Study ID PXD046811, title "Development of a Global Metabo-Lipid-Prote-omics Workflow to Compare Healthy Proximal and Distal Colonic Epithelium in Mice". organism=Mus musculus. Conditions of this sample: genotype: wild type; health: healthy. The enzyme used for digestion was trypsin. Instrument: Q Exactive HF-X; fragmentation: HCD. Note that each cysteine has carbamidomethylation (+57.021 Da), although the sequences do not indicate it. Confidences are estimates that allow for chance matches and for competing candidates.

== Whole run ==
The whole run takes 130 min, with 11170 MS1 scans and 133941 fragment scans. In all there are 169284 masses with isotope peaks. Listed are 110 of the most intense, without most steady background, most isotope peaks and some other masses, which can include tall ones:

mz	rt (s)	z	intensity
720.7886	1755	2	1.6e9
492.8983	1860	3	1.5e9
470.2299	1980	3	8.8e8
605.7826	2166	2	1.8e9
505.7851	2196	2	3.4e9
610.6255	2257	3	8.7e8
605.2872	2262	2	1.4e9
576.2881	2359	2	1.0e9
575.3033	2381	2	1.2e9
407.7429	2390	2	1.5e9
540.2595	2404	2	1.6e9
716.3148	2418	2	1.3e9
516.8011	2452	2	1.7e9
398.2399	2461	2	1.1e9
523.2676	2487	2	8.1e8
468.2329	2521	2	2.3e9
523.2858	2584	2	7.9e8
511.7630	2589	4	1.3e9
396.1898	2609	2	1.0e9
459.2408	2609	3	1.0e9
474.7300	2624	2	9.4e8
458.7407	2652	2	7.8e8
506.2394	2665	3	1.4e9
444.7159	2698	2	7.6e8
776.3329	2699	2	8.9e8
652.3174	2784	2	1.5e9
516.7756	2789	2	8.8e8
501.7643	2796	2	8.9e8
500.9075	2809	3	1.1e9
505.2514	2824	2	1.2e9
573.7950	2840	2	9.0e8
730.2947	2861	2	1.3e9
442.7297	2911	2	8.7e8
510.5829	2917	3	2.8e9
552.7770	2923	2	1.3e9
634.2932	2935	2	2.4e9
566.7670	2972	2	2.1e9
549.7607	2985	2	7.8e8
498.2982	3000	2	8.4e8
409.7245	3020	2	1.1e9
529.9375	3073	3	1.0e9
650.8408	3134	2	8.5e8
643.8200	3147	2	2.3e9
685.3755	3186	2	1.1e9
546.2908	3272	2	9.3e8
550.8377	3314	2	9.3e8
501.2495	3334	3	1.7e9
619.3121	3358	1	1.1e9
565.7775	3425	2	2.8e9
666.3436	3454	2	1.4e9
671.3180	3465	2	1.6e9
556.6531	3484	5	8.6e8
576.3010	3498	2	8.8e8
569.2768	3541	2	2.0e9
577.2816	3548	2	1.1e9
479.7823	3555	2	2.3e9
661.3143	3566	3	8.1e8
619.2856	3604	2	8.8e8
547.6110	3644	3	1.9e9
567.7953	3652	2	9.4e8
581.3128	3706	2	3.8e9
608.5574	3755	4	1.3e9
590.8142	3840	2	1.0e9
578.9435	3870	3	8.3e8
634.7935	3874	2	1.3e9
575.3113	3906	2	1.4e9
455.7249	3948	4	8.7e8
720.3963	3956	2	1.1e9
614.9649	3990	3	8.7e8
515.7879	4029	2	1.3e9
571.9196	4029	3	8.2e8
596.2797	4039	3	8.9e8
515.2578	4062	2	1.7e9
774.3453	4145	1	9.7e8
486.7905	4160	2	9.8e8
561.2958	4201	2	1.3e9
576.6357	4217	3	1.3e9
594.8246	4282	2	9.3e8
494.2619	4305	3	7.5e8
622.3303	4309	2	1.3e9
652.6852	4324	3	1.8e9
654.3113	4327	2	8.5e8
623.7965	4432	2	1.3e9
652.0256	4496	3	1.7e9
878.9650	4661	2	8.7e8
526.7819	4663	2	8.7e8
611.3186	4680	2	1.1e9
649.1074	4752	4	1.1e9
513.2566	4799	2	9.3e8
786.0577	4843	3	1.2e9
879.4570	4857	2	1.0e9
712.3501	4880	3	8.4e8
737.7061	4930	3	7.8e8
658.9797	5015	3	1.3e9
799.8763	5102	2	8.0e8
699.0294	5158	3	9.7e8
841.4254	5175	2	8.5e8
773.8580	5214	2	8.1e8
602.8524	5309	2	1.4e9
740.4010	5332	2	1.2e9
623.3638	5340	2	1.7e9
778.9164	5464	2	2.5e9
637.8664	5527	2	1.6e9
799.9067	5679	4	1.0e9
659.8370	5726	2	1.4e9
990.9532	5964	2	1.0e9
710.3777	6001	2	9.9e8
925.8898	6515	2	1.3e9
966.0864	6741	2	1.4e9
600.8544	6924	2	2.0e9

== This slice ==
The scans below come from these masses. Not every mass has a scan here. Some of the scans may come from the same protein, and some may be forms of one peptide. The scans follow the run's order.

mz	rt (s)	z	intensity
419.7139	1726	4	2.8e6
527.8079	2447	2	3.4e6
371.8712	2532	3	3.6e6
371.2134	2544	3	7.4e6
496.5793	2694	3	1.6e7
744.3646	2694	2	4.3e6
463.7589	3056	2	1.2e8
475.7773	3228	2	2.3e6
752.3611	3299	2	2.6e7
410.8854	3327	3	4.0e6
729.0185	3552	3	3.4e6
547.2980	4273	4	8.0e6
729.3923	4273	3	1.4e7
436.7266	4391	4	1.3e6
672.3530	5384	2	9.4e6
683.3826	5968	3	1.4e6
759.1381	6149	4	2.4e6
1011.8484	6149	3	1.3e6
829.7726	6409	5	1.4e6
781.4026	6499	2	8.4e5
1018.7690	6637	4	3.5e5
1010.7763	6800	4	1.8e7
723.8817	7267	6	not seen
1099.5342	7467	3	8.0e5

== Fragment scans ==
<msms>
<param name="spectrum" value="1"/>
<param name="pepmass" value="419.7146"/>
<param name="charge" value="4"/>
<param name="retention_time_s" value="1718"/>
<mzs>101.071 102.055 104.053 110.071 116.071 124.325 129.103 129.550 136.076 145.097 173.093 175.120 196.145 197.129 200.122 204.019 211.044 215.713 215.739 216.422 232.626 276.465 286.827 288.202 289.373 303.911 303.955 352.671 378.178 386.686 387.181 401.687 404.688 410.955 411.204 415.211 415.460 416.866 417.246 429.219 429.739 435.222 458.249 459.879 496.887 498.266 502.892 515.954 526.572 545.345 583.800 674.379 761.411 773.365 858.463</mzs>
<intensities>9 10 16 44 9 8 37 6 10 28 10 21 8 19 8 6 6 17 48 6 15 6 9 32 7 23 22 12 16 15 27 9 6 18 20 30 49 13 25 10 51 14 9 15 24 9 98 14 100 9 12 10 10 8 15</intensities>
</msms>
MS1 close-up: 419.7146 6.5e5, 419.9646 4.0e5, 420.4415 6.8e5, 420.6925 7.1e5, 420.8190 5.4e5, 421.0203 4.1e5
Peptide: QLMHNGHPSEKEIR
Reliability: confident
From: Spectrin beta chain, non-erythrocytic 1 (Sptbn1, Q62261)
Marked peaks:
- 101.071: a1
- 102.055: imm. E
- 104.053: imm. M
- 110.071: imm. H
- 175.120: y1
- 200.122: y3-H2O++
- 286.827: y7+++
- 288.202: y2
- 415.211: precursor-H2O++++
- 415.460: precursor-NH3++++
- 417.246: y3
- 429.739: y7++
- 435.222: y11+++
- 498.266: y8++
- 545.345: y4
- 583.800: y10++
- 674.379: y5
- 761.411: y6
- 858.463: y7

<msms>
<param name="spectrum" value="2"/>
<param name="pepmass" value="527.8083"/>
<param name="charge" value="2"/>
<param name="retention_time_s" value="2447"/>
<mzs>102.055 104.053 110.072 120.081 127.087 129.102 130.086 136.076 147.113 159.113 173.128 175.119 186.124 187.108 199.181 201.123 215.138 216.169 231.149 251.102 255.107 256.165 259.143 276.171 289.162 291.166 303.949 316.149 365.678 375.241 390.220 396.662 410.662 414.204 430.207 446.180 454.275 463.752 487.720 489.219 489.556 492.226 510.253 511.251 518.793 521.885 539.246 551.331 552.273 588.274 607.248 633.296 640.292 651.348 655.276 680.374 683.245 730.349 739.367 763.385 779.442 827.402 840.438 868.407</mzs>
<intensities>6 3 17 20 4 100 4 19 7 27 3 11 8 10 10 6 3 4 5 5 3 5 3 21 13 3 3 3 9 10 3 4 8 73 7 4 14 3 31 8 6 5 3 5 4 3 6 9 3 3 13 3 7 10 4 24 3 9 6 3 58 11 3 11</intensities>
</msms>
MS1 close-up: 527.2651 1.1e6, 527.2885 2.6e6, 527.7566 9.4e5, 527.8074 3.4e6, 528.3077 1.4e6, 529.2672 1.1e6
Peptide: FKVETFRK
Reliability: confident
From: Phosphatidylethanolamine-binding protein 1 (Pebp1, P70296)
Marked peaks:
- 102.055: imm. E
- 120.081: imm. F
- 129.102: y1-H2O
- 130.086: y1-NH3
- 147.113: y1
- 259.143: b2-NH3
- 276.171: b2
- 375.241: b3
- 454.275: y7++
- 551.331: y4
- 680.374: y5
- 779.442: y6

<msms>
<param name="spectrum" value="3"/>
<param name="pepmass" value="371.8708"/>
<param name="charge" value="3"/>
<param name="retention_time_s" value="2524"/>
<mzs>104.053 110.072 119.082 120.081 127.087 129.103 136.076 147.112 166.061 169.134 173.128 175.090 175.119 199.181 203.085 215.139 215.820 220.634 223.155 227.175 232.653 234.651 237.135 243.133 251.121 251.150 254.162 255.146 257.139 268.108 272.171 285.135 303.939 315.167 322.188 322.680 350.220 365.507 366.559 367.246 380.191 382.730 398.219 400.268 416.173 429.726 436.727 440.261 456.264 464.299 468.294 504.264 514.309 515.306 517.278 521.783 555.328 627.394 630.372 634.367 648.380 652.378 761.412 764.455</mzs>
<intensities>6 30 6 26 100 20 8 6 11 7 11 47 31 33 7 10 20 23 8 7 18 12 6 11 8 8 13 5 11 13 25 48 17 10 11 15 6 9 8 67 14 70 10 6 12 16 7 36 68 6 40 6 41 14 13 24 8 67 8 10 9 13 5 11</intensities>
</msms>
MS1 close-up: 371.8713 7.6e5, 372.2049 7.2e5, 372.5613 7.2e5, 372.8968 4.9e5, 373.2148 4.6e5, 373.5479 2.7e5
Peptide: AMFHINKPR
Reliability: confident
From: Fetuin-B (Fetub, Q9QXC1)
Marked peaks:
- 104.053: imm. M
- 110.072: imm. H
- 120.081: imm. F
- 175.090: a2
- 175.119: y1
- 203.085: b2
- 254.162: y2-H2O
- 255.146: y2-NH3
- 272.171: y2
- 382.730: y6++
- 398.219: int(FHI)
- 400.268: y3
- 416.173: int(MFH)
- 456.264: y7++
- 514.309: y4
- 521.783: y8++
- 627.394: y5
- 764.455: y6

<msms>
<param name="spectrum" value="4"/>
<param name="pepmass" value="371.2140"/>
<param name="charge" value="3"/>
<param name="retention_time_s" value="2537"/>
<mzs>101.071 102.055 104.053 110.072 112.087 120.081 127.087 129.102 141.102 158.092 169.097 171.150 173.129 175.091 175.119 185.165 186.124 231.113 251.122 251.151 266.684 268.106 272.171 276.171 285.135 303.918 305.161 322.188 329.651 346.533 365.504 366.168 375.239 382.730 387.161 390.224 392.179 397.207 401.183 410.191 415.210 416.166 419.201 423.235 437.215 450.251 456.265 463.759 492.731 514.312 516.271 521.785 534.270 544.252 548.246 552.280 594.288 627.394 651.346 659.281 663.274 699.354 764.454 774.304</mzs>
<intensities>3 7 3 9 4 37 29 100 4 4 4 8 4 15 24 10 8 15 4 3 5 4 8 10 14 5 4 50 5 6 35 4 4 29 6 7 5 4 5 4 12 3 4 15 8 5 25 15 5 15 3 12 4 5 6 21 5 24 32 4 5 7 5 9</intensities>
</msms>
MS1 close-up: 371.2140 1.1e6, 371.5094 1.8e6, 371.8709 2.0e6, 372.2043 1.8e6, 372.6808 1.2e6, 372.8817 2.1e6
Peptide: GKFKVETFR
Reliability: confident
From: Phosphatidylethanolamine-binding protein 1 (Pebp1, P70296)
Marked peaks:
- 102.055: imm. E
- 112.087: imm. R-NH3
- 120.081: imm. F
- 158.092: y1-NH3
- 169.097: b2-NH3
- 175.119: y1
- 186.124: b2
- 272.171: b5-NH3++
- 305.161: y2-NH3
- 322.188: y2
- 375.239: int(FKV)
- 390.224: y6++
- 423.235: y3
- 463.759: y7++
- 534.270: y4-H2O
- 552.280: y4
- 651.346: y5

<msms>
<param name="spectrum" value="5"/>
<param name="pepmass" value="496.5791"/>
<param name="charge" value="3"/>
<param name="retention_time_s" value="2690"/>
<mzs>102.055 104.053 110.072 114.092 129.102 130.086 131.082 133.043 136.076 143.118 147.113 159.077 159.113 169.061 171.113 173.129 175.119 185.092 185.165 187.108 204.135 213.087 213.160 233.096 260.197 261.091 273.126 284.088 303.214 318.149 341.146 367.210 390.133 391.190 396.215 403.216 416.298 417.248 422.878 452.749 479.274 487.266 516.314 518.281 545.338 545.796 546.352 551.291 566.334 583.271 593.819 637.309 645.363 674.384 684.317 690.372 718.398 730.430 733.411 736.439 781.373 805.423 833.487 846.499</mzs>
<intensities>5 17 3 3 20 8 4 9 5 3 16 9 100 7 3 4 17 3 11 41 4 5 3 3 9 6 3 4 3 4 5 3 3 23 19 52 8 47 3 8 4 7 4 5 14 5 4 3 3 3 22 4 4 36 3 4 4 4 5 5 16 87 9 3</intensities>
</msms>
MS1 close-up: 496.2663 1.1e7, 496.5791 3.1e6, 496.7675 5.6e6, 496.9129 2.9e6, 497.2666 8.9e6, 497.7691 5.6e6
Peptide: EGDPDQLSKEELK
Reliability: probable
From: Protein S100-G (S100g, P97816)
Marked peaks:
- 102.055: a1
- 129.102: y1-H2O
- 130.086: y1-NH3
- 147.113: y1
- 159.077: a2
- 169.061: b2-H2O
- 260.197: y2
- 284.088: b3-H2O
- 367.210: y6++
- 396.215: y10+++
- 479.274: y8-NH3++
- 518.281: y4
- 593.819: y10++
- 733.411: y6
- 846.499: y7

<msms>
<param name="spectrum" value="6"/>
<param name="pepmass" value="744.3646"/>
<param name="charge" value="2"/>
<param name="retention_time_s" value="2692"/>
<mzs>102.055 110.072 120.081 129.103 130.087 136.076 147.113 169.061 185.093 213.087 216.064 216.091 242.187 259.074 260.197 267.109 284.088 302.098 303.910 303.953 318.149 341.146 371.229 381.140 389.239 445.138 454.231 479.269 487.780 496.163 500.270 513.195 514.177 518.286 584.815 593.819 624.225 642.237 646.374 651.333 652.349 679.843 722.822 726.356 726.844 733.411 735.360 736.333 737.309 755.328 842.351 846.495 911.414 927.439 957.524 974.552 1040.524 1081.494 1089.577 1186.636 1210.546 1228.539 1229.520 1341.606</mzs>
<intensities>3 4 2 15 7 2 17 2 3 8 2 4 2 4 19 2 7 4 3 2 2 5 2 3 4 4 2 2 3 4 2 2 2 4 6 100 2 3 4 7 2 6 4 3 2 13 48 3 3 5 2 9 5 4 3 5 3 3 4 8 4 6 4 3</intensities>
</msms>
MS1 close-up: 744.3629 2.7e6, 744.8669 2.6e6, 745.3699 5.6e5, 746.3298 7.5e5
Same neutral mass as scan 5, at another charge and at about the same time. Shared peaks include scan 5's y1, y2, y4, y6, y7 and y10++.
Peptide: EGDPDQLSKEELK
Reliability: confident
From: Protein S100-G (S100g, P97816)
Marked peaks:
- 102.055: a1
- 129.103: y1-H2O
- 130.087: y1-NH3
- 147.113: y1
- 169.061: b2-H2O
- 185.093: int(DP-CO)
- 213.087: int(DP)
- 242.187: y2-H2O
- 260.197: y2
- 284.088: b3-H2O
- 302.098: b3
- 341.146: int(PDQ)
- 371.229: y3-H2O
- 381.140: b4-H2O
- 389.239: y3
- 454.231: int(PDQL)
- 479.269: y8-NH3++
- 487.780: y8++
- 496.163: b5-H2O
- 500.270: y4-H2O
- 514.177: b5
- 518.286: y4
- 584.815: y10-H2O++
- 593.819: y10++
- 624.225: b6-H2O
- 642.237: b6
- 646.374: y5
- 651.333: y11++
- 679.843: y12++
- 733.411: y6
- 735.360: precursor-H2O++
- 737.309: b7-H2O
- 755.328: b7
- 842.351: b8
- 846.495: y7
- 957.524: y8-NH3
- 974.552: y8
- 1089.577: y9
- 1186.636: y10
- 1228.539: b11
- 1341.606: b12

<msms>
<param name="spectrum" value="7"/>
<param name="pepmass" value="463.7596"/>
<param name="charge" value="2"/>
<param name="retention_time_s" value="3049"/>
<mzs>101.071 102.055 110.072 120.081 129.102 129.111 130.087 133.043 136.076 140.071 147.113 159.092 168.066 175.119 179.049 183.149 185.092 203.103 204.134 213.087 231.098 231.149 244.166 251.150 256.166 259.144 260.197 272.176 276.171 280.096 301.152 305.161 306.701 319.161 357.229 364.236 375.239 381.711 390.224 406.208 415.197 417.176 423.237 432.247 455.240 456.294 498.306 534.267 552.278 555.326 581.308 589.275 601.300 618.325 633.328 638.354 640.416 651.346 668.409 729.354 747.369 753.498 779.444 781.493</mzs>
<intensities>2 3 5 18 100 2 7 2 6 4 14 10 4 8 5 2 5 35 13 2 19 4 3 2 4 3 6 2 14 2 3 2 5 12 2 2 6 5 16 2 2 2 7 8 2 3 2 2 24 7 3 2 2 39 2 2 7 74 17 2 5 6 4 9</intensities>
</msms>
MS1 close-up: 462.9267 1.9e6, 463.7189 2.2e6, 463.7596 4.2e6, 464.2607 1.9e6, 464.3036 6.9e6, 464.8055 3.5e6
Relative to scan 2, this peptide measures about 128.10 Da lighter. The peaks in common include scan 2's b2 and b3. Moved by the same mass, divided by the ion's charge: scan 2's y4 to 423.237 (y3 here), y5 to 552.278 (y4 here), y6 to 651.346 (y5 here), y7++ to 390.224 (y6++ here).
Peptide: FKVETFR
Reliability: confident
From: Phosphatidylethanolamine-binding protein 1 (Pebp1, P70296)
Marked peaks:
- 102.055: imm. E
- 120.081: imm. F
- 175.119: y1
- 259.144: b2-NH3
- 276.171: b2
- 305.161: y2-NH3
- 357.229: b3-H2O
- 375.239: b3
- 381.711: y6-NH3++
- 390.224: y6++
- 406.208: y3-NH3
- 423.237: y3
- 534.267: y4-H2O
- 552.278: y4
- 651.346: y5
- 779.444: y6

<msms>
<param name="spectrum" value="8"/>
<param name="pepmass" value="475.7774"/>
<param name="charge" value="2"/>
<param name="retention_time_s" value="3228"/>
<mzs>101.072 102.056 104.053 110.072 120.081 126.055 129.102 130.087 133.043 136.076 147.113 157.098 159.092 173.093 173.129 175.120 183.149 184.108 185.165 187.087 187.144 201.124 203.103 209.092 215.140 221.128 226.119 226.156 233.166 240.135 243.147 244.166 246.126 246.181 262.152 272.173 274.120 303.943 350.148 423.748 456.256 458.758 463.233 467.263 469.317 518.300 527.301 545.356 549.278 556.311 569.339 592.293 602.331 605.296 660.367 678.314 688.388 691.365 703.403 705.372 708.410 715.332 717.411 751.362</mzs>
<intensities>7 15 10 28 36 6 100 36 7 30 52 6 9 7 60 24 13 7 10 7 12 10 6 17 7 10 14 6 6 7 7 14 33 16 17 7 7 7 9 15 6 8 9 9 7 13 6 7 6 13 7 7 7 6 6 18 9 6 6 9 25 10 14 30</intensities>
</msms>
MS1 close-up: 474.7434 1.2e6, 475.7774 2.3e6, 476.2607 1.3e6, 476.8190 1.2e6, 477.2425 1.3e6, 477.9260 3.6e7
Peptide: NKYWLVK
Reliability: confident
From: Procathepsin L (Ctsl, P06797)
Marked peaks:
- 129.102: y1-H2O
- 130.087: y1-NH3
- 136.076: imm. Y
- 147.113: y1
- 159.092: imm. W
- 226.119: b2-NH3
- 243.147: b2
- 246.181: y2
- 463.233: int(YWL)
- 467.263: precursor-NH3++
- 592.293: b4
- 705.372: b5
- 708.410: y5

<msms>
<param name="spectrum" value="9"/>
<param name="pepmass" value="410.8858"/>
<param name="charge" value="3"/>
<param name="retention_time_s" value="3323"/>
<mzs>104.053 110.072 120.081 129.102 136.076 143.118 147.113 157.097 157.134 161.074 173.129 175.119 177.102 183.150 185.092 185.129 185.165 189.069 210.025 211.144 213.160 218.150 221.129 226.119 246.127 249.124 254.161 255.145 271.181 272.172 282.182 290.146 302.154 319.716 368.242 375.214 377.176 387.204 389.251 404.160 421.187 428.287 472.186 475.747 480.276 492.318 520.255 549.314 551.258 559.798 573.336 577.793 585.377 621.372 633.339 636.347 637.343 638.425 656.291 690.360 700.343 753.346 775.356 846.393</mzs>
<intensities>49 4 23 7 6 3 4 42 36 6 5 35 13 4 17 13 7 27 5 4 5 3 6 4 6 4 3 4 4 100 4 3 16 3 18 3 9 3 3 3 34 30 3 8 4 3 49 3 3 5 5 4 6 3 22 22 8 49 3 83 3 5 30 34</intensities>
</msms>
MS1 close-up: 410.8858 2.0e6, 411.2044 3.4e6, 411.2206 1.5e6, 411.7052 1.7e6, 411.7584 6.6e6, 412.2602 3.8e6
Peptide: LAFRPQMDPR
Reliability: probable
From: Protein adenylyltransferase SelO, mitochondrial (Selenoo, Q9DBC0)
Marked peaks:
- 104.053: imm. M
- 120.081: imm. F
- 157.134: a2
- 175.119: y1
- 185.129: b2
- 254.161: y2-H2O
- 255.145: y2-NH3
- 272.172: y2
- 375.214: int(AFR)
- 387.204: y3
- 472.186: int(PQMD)
- 520.255: b9-NH3++
Further peaks fit a co-eluting peptide: MGLVMDR (2+), giving b2 189.069, y2 290.146, b3 302.154, y3 421.187, y5 633.339, y6 690.360

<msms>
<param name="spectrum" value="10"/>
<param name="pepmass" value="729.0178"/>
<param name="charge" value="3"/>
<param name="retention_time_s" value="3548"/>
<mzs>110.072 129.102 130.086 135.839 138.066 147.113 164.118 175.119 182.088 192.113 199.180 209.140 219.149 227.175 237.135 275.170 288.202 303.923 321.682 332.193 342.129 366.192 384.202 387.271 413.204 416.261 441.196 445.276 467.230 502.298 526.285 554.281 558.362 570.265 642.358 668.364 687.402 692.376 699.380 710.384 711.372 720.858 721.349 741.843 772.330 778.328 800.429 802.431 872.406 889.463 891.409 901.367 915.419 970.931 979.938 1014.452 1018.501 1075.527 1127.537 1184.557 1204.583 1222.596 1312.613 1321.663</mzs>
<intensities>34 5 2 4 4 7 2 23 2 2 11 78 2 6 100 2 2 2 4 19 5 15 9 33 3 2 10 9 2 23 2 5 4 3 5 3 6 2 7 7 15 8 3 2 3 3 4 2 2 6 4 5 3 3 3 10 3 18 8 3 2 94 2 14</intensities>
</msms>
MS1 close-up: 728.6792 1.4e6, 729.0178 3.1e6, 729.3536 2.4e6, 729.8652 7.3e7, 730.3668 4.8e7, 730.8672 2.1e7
Peptide: LLESPYHSEEEATGPEAVAR
Reliability: probable
From: Protein adenylyltransferase SelO, mitochondrial (Selenoo, Q9DBC0)
Marked peaks:
- 110.072: imm. H
- 175.119: y1
- 199.180: a2
- 227.175: b2
- 321.682: y6++
- 416.261: y4
- 642.358: y6
- 699.380: y7
- 741.843: y14++
- 800.429: y8
- 915.419: y17++
- 970.931: y18-H2O++
- 979.938: y18++

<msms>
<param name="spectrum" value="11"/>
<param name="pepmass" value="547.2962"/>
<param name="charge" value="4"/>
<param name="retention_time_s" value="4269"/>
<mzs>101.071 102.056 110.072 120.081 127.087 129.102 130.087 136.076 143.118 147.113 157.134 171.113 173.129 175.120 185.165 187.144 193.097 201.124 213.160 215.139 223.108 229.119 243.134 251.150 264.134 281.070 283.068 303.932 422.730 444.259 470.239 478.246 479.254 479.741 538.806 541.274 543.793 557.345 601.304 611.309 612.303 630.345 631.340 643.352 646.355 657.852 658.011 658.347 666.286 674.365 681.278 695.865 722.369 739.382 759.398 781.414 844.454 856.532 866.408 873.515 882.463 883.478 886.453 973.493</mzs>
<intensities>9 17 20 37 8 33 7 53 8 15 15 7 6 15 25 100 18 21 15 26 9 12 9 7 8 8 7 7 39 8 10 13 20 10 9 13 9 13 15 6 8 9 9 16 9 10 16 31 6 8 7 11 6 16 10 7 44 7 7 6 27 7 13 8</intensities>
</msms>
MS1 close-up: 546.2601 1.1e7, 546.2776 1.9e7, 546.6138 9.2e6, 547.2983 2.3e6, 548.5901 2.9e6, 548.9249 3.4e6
Peptide: TLTGKEIEIDIEPTDKVER
Reliability: confident
From: Ubiquitin-like protein NEDD8 (Nedd8, P29595)
Marked peaks:
- 102.056: imm. E
- 175.120: y1
- 187.144: a2
- 215.139: b2
- 422.730: y7++
- 478.246: y8-H2O++
- 543.793: y9++
- 601.304: y10++
- 630.345: b6
- 646.355: y5
- 657.852: y11++
- 658.011: y17+++
- 658.347: y17+++ iso1
- 722.369: y12++
- 844.454: y7
- 973.493: y8

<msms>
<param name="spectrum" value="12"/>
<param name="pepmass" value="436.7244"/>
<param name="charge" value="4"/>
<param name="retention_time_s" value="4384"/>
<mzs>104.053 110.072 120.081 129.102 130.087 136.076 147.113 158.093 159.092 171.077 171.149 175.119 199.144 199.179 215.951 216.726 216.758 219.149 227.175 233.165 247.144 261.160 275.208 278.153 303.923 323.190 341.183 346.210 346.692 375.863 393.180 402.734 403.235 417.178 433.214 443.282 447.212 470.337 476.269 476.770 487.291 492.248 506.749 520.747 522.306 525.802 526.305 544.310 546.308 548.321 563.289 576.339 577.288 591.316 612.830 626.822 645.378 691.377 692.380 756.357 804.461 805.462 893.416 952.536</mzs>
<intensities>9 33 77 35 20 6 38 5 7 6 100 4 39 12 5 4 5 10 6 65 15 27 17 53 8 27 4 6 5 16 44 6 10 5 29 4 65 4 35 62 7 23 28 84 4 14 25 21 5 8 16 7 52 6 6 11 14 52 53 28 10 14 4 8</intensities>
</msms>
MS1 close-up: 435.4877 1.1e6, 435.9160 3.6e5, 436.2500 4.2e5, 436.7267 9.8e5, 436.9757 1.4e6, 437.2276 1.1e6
Peptide: FREWHHFLVVN(deam)MK
Reliability: confident
From: Phosphatidylethanolamine-binding protein 1 (Pebp1, P70296)
Marked peaks:
- 104.053: imm. M
- 110.072: imm. H
- 120.081: imm. F
- 129.102: y1-H2O
- 130.087: y1-NH3
- 147.113: y1
- 159.092: imm. W
- 171.149: int(VV-CO)
- 199.144: int(VV)
- 233.165: int(FL-CO)
- 261.160: int(FL)
- 278.153: y2
- 375.863: y9+++
- 393.180: y3
- 433.214: b3
- 447.212: b6++
- 492.248: y4
- 520.747: b7++
- 577.288: b8++
- 591.316: y5
- 626.822: b9++
- 756.357: b5
- 893.416: b6

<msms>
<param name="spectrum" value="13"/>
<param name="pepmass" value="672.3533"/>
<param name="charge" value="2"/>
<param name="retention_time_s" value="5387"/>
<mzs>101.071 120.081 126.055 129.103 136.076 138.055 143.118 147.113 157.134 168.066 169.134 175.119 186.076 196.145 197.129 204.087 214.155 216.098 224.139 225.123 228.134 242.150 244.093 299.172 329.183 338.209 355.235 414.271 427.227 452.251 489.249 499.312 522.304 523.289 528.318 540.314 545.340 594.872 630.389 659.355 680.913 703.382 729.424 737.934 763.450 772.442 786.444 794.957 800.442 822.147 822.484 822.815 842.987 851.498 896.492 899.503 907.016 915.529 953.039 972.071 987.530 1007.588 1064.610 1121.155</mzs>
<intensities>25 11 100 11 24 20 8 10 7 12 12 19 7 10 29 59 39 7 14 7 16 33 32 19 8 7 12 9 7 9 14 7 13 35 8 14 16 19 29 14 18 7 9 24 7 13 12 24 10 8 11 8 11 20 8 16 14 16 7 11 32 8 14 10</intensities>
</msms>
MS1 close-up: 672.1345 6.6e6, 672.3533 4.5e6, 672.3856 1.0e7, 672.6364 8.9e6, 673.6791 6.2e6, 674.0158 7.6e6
Peptide: GDALSQLMNGPIK
Reliability: probable
From: Retinoid-inducible serine carboxypeptidase (Scpep1, Q920A5)
Marked peaks:
- 101.071: imm. Q
- 129.103: y1-H2O
- 147.113: y1
- 216.098: a3
- 244.093: b3
- 414.271: y4
- 528.318: y5
- 659.355: y6
- 772.442: y7
- 987.530: y9

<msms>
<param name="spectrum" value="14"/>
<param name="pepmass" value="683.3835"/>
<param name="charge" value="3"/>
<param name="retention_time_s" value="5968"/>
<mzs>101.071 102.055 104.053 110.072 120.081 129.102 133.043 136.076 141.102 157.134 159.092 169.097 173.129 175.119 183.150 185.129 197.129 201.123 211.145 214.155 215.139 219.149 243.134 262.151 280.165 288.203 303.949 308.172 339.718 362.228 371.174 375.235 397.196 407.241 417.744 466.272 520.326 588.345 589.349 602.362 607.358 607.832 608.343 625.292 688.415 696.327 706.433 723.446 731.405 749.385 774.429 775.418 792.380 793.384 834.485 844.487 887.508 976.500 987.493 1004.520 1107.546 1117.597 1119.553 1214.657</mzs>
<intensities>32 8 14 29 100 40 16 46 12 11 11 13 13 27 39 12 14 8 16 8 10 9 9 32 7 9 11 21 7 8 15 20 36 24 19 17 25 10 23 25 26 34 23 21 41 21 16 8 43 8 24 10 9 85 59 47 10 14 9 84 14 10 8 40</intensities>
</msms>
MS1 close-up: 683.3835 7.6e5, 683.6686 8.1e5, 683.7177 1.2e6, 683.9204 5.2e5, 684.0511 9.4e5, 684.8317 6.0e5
Peptide: AVHVLSVQPLCLENLSLR
Reliability: confident
From: Ran guanine nucleotide release factor (Rangrf, Q9JIB0)
Marked peaks:
- 101.071: imm. Q
- 102.055: imm. E
- 110.072: imm. H
- 133.043: imm. C(cam)
- 173.129: int(LS-CO)
- 175.119: y1
- 183.150: int(PL-CO)
- 201.123: int(LS)
- 211.145: int(PL)
- 215.139: int(LE-CO)
- 243.134: int(LE)
- 288.203: y2
- 308.172: b3
- 371.174: int(PLC)
- 375.235: y3
- 407.241: b4
- 417.744: b8++
- 466.272: b9++
- 520.326: b5
- 589.349: b6-H2O
- 602.362: y5
- 607.358: b6
- 607.832: y10++
- 688.415: b7-H2O
- 731.405: y6
- 834.485: b8
- 844.487: y7
- 987.493: y8-NH3
- 1004.520: y8
- 1117.597: y9
- 1214.657: y10
Further peaks fit a co-eluting peptide: LALEKYEEMFPAFTDSR (3+), giving b2 185.129, y2 262.151, y5 625.292, y6 696.327, y7 793.384, b8 976.500, b9 1107.546

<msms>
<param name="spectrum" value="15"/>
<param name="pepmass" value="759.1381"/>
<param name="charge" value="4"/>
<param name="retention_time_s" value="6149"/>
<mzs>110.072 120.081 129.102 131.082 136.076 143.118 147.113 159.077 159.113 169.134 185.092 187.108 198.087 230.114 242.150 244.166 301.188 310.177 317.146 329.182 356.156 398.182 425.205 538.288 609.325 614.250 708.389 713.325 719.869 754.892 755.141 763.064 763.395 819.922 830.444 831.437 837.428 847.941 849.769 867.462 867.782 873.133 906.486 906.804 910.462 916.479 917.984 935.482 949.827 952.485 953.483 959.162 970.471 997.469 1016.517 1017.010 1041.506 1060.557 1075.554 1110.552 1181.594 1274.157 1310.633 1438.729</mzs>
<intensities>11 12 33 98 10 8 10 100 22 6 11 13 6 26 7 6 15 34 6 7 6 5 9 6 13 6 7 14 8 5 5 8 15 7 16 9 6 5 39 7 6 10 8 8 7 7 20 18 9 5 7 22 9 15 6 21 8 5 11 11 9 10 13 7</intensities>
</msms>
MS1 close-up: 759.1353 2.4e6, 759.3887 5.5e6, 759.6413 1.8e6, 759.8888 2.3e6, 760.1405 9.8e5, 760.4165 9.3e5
Peptide: SAASGIPYHSEVPVSLKEAICEVALDYK
Reliability: confident
From: Spectrin beta chain, non-erythrocytic 1 (Sptbn1, Q62261)
Marked peaks:
- 110.072: imm. H
- 129.102: y1-H2O
- 131.082: a2
- 136.076: imm. Y
- 147.113: y1
- 159.077: b2
- 159.113: int(VS-CO)
- 187.108: int(VS)
- 230.114: b3
- 310.177: y2
- 317.146: b4
- 329.182: int(KEA)
- 356.156: b5-H2O
- 398.182: int(PYH)
- 425.205: y3
- 538.288: y4
- 609.325: y5
- 708.389: y6
- 713.325: int(PYHSEV)
- 719.869: y12++
- 754.892: precursor-NH3++++
- 755.141: precursor-NH3++++ iso1
- 763.064: y20+++
- 763.395: y20+++ iso1
- 819.922: y14++
- 837.428: y7
- 849.769: y22+++
- 917.984: y16++
- 935.482: y25+++
- 953.483: b19-H2O++
- 959.162: y26+++
- 997.469: y8
- 1075.554: y19++
- 1110.552: y9
- 1181.594: y10
- 1274.157: y22++
- 1310.633: y11
- 1438.729: y12

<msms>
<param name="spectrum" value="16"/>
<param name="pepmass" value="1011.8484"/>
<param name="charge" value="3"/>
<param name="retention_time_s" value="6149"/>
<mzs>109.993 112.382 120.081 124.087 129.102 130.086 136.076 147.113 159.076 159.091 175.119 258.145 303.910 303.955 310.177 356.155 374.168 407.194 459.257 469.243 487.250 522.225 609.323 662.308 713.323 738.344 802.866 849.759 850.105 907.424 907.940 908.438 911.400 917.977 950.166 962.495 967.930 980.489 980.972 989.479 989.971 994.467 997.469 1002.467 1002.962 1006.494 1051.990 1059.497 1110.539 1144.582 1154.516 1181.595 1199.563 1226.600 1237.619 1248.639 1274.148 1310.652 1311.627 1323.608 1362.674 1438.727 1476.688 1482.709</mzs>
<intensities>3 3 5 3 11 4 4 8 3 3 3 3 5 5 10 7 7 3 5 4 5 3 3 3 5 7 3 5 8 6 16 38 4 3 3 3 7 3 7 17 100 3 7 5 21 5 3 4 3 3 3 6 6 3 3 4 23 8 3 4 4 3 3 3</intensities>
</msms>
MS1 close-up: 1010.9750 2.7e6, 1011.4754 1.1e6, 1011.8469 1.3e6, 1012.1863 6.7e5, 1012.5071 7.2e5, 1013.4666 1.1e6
Same neutral mass as scan 15, in a different charge state and at about the same time. Recurring here: scan 15's y5, y8, y9, y10, y11, y12, y16++ and y22++.
Peptide: SAASGIPYHSEVPVSLKEAICEVALDYK
Reliability: confident
From: Spectrin beta chain, non-erythrocytic 1 (Sptbn1, Q62261)
Marked peaks:
- 129.102: y1-H2O
- 130.086: y1-NH3
- 136.076: imm. Y
- 147.113: y1
- 159.076: b2
- 258.145: int(SGI)
- 310.177: y2
- 356.155: b5-H2O
- 374.168: b5
- 407.194: y3-H2O
- 459.257: a6
- 469.243: b6-H2O
- 487.250: b6
- 609.323: y5
- 713.323: int(PYHSEV)
- 917.977: y16++
- 962.495: b19++
- 997.469: y8
- 1110.539: y9
- 1181.595: y10
- 1199.563: b12
- 1248.639: b24++
- 1274.148: y22++
- 1310.652: y11
- 1362.674: b26++
- 1438.727: y12
- 1482.709: b15

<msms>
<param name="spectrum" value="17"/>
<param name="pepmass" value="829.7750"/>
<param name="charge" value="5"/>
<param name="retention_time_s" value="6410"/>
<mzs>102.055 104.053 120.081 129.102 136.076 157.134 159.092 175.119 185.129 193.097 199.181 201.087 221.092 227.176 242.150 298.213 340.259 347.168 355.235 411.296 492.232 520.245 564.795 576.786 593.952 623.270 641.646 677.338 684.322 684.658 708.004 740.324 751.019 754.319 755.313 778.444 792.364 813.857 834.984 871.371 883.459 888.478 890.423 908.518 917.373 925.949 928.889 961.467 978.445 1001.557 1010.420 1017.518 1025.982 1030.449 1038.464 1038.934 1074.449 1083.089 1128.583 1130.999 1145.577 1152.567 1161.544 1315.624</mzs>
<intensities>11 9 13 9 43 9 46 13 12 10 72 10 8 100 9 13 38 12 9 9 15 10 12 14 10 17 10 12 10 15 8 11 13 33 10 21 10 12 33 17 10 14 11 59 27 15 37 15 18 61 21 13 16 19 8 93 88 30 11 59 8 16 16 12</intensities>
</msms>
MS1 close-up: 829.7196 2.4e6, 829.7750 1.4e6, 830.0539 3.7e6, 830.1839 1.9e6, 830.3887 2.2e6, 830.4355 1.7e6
Peptide: RLEEAHKAQQYYFDAAEAEAWMSEQELYMMSEEK via the M+3 peak
Reliability: probable
From: Spectrin beta chain, non-erythrocytic 1 (Sptbn1, Q62261)
Marked peaks:
- 102.055: imm. E
- 104.053: imm. M
- 120.081: imm. F
- 129.102: y1-H2O
- 136.076: imm. Y
- 159.092: imm. W
- 492.232: y4
- 593.952: b14+++
- 623.270: y5
- 684.322: b17+++
- 684.658: b17+++ iso1
- 708.004: b18+++
- 751.019: b19+++
- 754.319: y6
- 890.423: b14++
- 917.373: y7
- 925.949: b15++
- 961.467: b16++
- 1025.982: b17++
- 1030.449: y8
- 1161.544: b20++

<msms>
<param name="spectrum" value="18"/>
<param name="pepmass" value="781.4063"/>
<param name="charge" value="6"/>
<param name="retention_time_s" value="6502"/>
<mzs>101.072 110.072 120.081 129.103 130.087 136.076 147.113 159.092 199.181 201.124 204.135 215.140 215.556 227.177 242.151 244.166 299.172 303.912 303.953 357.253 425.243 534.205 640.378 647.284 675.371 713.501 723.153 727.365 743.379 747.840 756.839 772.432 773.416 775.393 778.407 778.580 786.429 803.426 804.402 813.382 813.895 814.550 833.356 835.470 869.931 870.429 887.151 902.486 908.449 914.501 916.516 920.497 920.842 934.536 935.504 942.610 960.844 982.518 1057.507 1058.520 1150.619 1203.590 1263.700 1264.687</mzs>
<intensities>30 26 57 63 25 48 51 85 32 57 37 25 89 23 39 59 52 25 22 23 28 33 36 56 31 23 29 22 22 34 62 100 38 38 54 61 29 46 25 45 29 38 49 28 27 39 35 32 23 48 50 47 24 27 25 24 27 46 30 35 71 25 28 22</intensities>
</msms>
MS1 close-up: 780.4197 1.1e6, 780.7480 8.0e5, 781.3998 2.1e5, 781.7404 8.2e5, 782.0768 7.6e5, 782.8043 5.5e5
Peptide: EIHQFNRDVEDEILWVGERMPLATSTDHGHNLQTVQLLIK via the M+1 peak
Reliability: possible
From: Spectrin beta chain, non-erythrocytic 1 (Sptbn1, Q62261), if the peptide is right
Marked peaks:
- 101.072: imm. Q
- 110.072: imm. H
- 120.081: imm. F
- 129.103: y1-H2O
- 130.087: y1-NH3
- 147.113: y1
- 159.092: imm. W
- 215.140: a2
- 357.253: y6++
- 713.501: y6
- 747.840: b12-H2O++
- 756.839: b12++
- 778.407: precursor-NH3^6
- 778.580: precursor-NH3^6 iso1
- 813.382: b13++
- 814.550: y7
- 869.931: b14++
- 870.429: b14++ iso1
- 887.151: y24+++
- 902.486: y16++
- 908.449: b7-NH3
- 942.610: y8
- 1150.619: y21-NH3++

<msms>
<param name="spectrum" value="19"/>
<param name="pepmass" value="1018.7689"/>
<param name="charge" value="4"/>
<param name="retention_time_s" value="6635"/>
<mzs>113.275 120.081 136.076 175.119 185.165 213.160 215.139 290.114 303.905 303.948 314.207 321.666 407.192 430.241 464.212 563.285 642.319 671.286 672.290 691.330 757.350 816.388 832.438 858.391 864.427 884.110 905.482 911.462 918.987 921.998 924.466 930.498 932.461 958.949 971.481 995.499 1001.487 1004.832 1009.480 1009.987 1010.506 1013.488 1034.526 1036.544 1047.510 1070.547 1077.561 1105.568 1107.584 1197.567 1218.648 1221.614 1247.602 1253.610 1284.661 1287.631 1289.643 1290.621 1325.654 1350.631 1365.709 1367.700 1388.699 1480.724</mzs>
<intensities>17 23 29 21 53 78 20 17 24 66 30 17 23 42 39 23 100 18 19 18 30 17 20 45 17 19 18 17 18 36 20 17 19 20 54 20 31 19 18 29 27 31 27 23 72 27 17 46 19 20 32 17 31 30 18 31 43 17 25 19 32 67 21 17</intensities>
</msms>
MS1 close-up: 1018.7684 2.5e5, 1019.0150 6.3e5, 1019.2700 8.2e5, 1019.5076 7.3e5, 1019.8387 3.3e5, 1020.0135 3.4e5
Peptide: VLTPTQVMNRPSSISW(diox)DGLDPGKLYTLVLTDPDAPSR
Reliability: unlikely
Next best: VLTPTQVM(diox)NRPSSISWDGLDPGKLYTLVLTDPDAPSR (unlikely)
These differ only in where the modification sits.
From: Phosphatidylethanolamine-binding protein 1 (Pebp1, P70296), if the peptide is right
Marked peaks under the best match:
- 136.076: imm. Y
- 175.119: y1
- 185.165: a2
- 213.160: b2
- 314.207: b3
- 321.666: y6++
- 430.241: y4
- 642.319: y6
- 757.350: y7
- 858.391: y8
- 921.998: y17++
- 971.481: y9
- 1001.487: b18++
- 1034.526: b28+++
- 1070.547: y10
- 1247.602: b23-H2O++
- 1253.610: y34+++
- 1284.661: y12

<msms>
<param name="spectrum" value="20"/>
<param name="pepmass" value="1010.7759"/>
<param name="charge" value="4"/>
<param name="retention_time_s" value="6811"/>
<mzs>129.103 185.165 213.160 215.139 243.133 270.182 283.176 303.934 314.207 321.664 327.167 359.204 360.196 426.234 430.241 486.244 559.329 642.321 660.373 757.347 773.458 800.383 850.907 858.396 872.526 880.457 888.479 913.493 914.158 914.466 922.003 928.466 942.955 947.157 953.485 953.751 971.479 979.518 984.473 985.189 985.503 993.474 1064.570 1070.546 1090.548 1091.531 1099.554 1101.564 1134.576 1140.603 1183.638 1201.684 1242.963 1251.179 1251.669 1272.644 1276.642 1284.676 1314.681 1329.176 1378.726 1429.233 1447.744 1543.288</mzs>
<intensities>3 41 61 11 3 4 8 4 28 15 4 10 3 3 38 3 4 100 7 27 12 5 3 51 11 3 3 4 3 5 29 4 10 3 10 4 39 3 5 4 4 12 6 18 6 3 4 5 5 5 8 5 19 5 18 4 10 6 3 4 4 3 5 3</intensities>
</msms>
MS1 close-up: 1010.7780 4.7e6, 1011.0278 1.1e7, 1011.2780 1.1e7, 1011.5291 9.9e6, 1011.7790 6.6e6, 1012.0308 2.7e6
Peptide: VLTPTQVMNRPSSISWDGLDPGKLYTLVLTDPDAPSR
Reliability: probable
From: Phosphatidylethanolamine-binding protein 1 (Pebp1, P70296)
Marked peaks:
- 185.165: a2
- 213.160: b2
- 215.139: int(LT)
- 283.176: int(PGK)
- 314.207: b3
- 321.664: y6++
- 327.167: int(PTQ)
- 359.204: y3
- 426.234: int(PTQV)
- 430.241: y4
- 486.244: y9++
- 642.321: y6
- 660.373: int(PGKLYT)
- 757.347: y7
- 858.396: y8
- 913.493: y17-NH3++
- 922.003: y17++
- 971.479: y9
- 979.518: y18++
- 985.503: b18++
- 1064.570: y20++
- 1070.546: y10
- 1090.548: b20-H2O++
- 1099.554: b20++
- 1183.638: y11
- 1242.963: y34+++
- 1276.642: y35+++
- 1284.676: y12
- 1429.233: b26++
- 1447.744: y13

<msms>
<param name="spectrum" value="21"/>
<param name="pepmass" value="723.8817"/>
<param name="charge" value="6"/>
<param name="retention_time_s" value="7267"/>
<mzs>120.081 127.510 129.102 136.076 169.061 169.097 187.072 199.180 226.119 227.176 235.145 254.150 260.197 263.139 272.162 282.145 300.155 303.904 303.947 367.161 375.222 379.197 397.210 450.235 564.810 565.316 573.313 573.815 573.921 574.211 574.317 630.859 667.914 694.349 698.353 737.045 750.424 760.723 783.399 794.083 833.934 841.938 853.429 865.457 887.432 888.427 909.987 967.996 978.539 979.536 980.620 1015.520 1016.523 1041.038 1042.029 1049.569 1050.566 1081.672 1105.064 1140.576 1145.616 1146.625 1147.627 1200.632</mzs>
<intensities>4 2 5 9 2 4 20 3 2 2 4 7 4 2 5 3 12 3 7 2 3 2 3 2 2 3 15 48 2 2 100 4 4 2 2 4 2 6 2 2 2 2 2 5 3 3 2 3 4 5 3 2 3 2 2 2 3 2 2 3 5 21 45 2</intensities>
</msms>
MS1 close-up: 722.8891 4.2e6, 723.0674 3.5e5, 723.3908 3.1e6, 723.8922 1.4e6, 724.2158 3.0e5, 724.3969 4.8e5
Peptide: IIQFASGKEPQPGETVIYVAGAFDLFHIGHVDFLQEVHK via the M+1 peak
Reliability: possible
From: Ethanolamine-phosphate cytidylyltransferase (Pcyt2, Q922E4), if the peptide is right
Marked peaks:
- 120.081: imm. F
- 129.102: y1-H2O
- 136.076: imm. Y
- 199.180: a2
- 227.176: b2
- 694.349: y17+++
- 737.045: y19+++
- 760.723: y20+++
- 783.399: b15-H2O++
- 841.938: b16++
- 909.987: y15++
- 1015.520: y8
- 1016.523: y8 iso1
- 1041.038: y17++
- 1105.064: y19++
- 1140.576: y20++

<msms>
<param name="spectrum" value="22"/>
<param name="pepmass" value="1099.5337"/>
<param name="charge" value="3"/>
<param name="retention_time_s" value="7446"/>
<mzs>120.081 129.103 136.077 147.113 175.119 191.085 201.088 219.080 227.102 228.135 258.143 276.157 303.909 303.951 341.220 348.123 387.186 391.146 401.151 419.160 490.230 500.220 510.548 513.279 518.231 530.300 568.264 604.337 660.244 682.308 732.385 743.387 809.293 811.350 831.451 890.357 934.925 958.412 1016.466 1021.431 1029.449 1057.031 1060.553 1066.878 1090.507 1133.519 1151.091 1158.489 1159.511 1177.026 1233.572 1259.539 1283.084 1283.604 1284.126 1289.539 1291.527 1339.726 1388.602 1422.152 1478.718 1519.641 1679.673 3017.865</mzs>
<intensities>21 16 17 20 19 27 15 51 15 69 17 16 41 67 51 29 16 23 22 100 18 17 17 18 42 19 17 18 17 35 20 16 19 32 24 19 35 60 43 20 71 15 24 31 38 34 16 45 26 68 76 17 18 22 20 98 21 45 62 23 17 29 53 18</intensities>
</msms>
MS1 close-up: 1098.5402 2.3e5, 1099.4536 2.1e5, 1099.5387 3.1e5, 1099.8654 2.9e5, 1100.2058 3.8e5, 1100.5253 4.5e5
Peptide: VQLLDYVISSFYPEIQAAHTCDTDNIQR
Reliability: probable
From: Protein adenylyltransferase SelO, mitochondrial (Selenoo, Q9DBC0)
Marked peaks:
- 120.081: imm. F
- 136.077: imm. Y
- 175.119: y1
- 228.135: b2
- 341.220: b3
- 513.279: y4-NH3
- 530.300: y4
- 732.385: b6
- 831.451: b7
- 934.925: y16++
- 1016.466: y17++
- 1021.431: y8
- 1133.519: y19++
- 1177.026: y20++
- 1233.572: y21++
- 1259.539: y10
- 1283.084: y22++
- 1422.152: y24++
- 1478.718: y25++
Further peaks fit a co-eluting peptide: SMEAVCMVMEAFENYEEK (2+), giving y1 147.113, b2 219.080, y2 276.157, b3 348.123, b4 419.160, b5 518.231, y4 568.264, y5 682.308, b7 809.293, y6 811.350, y7 958.412, y8 1029.449, y9 1158.489, y10 1289.539, y11 1388.602, y12 1519.641, y13 1679.673

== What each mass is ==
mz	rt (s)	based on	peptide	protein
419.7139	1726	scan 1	QLMHNGHPSEKEIR	Sptbn1
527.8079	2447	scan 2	FKVETFRK	Pebp1
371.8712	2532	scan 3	AMFHINKPR	Fetub
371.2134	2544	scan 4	GKFKVETFR	Pebp1
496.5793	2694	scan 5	EGDPDQLSKEELK	S100g
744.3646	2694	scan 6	EGDPDQLSKEELK	S100g
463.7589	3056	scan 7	FKVETFR	Pebp1
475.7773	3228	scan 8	NKYWLVK	Ctsl
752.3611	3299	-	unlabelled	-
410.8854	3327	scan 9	LAFRPQMDPR	Selenoo
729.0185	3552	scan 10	LLESPYHSEEEATGPEAVAR	Selenoo
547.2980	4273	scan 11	TLTGKEIEIDIEPTDKVER	Nedd8
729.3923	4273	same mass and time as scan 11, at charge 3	TLTGKEIEIDIEPTDKVER	Nedd8
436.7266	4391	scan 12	FREWHHFLVVN(deam)MK	Pebp1
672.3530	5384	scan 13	GDALSQLMNGPIK	Scpep1
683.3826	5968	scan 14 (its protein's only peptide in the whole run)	AVHVLSVQPLCLENLSLR	Rangrf (rests on one peptide)
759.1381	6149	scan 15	SAASGIPYHSEVPVSLKEAICEVALDYK	Sptbn1
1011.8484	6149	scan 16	SAASGIPYHSEVPVSLKEAICEVALDYK	Sptbn1
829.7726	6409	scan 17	RLEEAHKAQQYYFDAAEAEAWMSEQELYMMSEEK via the M+3 peak	Sptbn1
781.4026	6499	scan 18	EIHQFNRDVEDEILWVGERMPLATSTDHGHNLQTVQLLIK via the M+1 peak (uncertain)	Sptbn1, if the peptide is right
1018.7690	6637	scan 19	VLTPTQVMNRPSSISW(diox)DGLDPGKLYTLVLTDPDAPSR (only a guess)	Pebp1, if the peptide is right
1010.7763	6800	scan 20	VLTPTQVMNRPSSISWDGLDPGKLYTLVLTDPDAPSR	Pebp1
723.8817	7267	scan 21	IIQFASGKEPQPGETVIYVAGAFDLFHIGHVDFLQEVHK via the M+1 peak (uncertain)	Pcyt2, if the peptide is right
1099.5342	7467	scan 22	VQLLDYVISSFYPEIQAAHTCDTDNIQR	Selenoo

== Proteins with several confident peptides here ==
- Scans 1, 15, 16 and 17: 3 peptides of Spectrin beta chain, non-erythrocytic 1 (Sptbn1, Q62261). These scans cover residues 914-927, 1587-1620 and 2241-2268 of its 2363 residues. Scan 18 may belong here too.
- Scans 2, 4, 7, 12 and 20: 5 peptides of Phosphatidylethanolamine-binding protein 1 (Pebp1, P70296). These scans cover residues 40-76, 81-93 and 147-156 of its 187 residues. Scan 19 may belong here too.
- Scans 9, 10 and 22: 3 peptides of Protein adenylyltransferase SelO, mitochondrial (Selenoo, Q9DBC0). These scans cover residues 282-309, 493-502 and 623-642 of its 667 residues.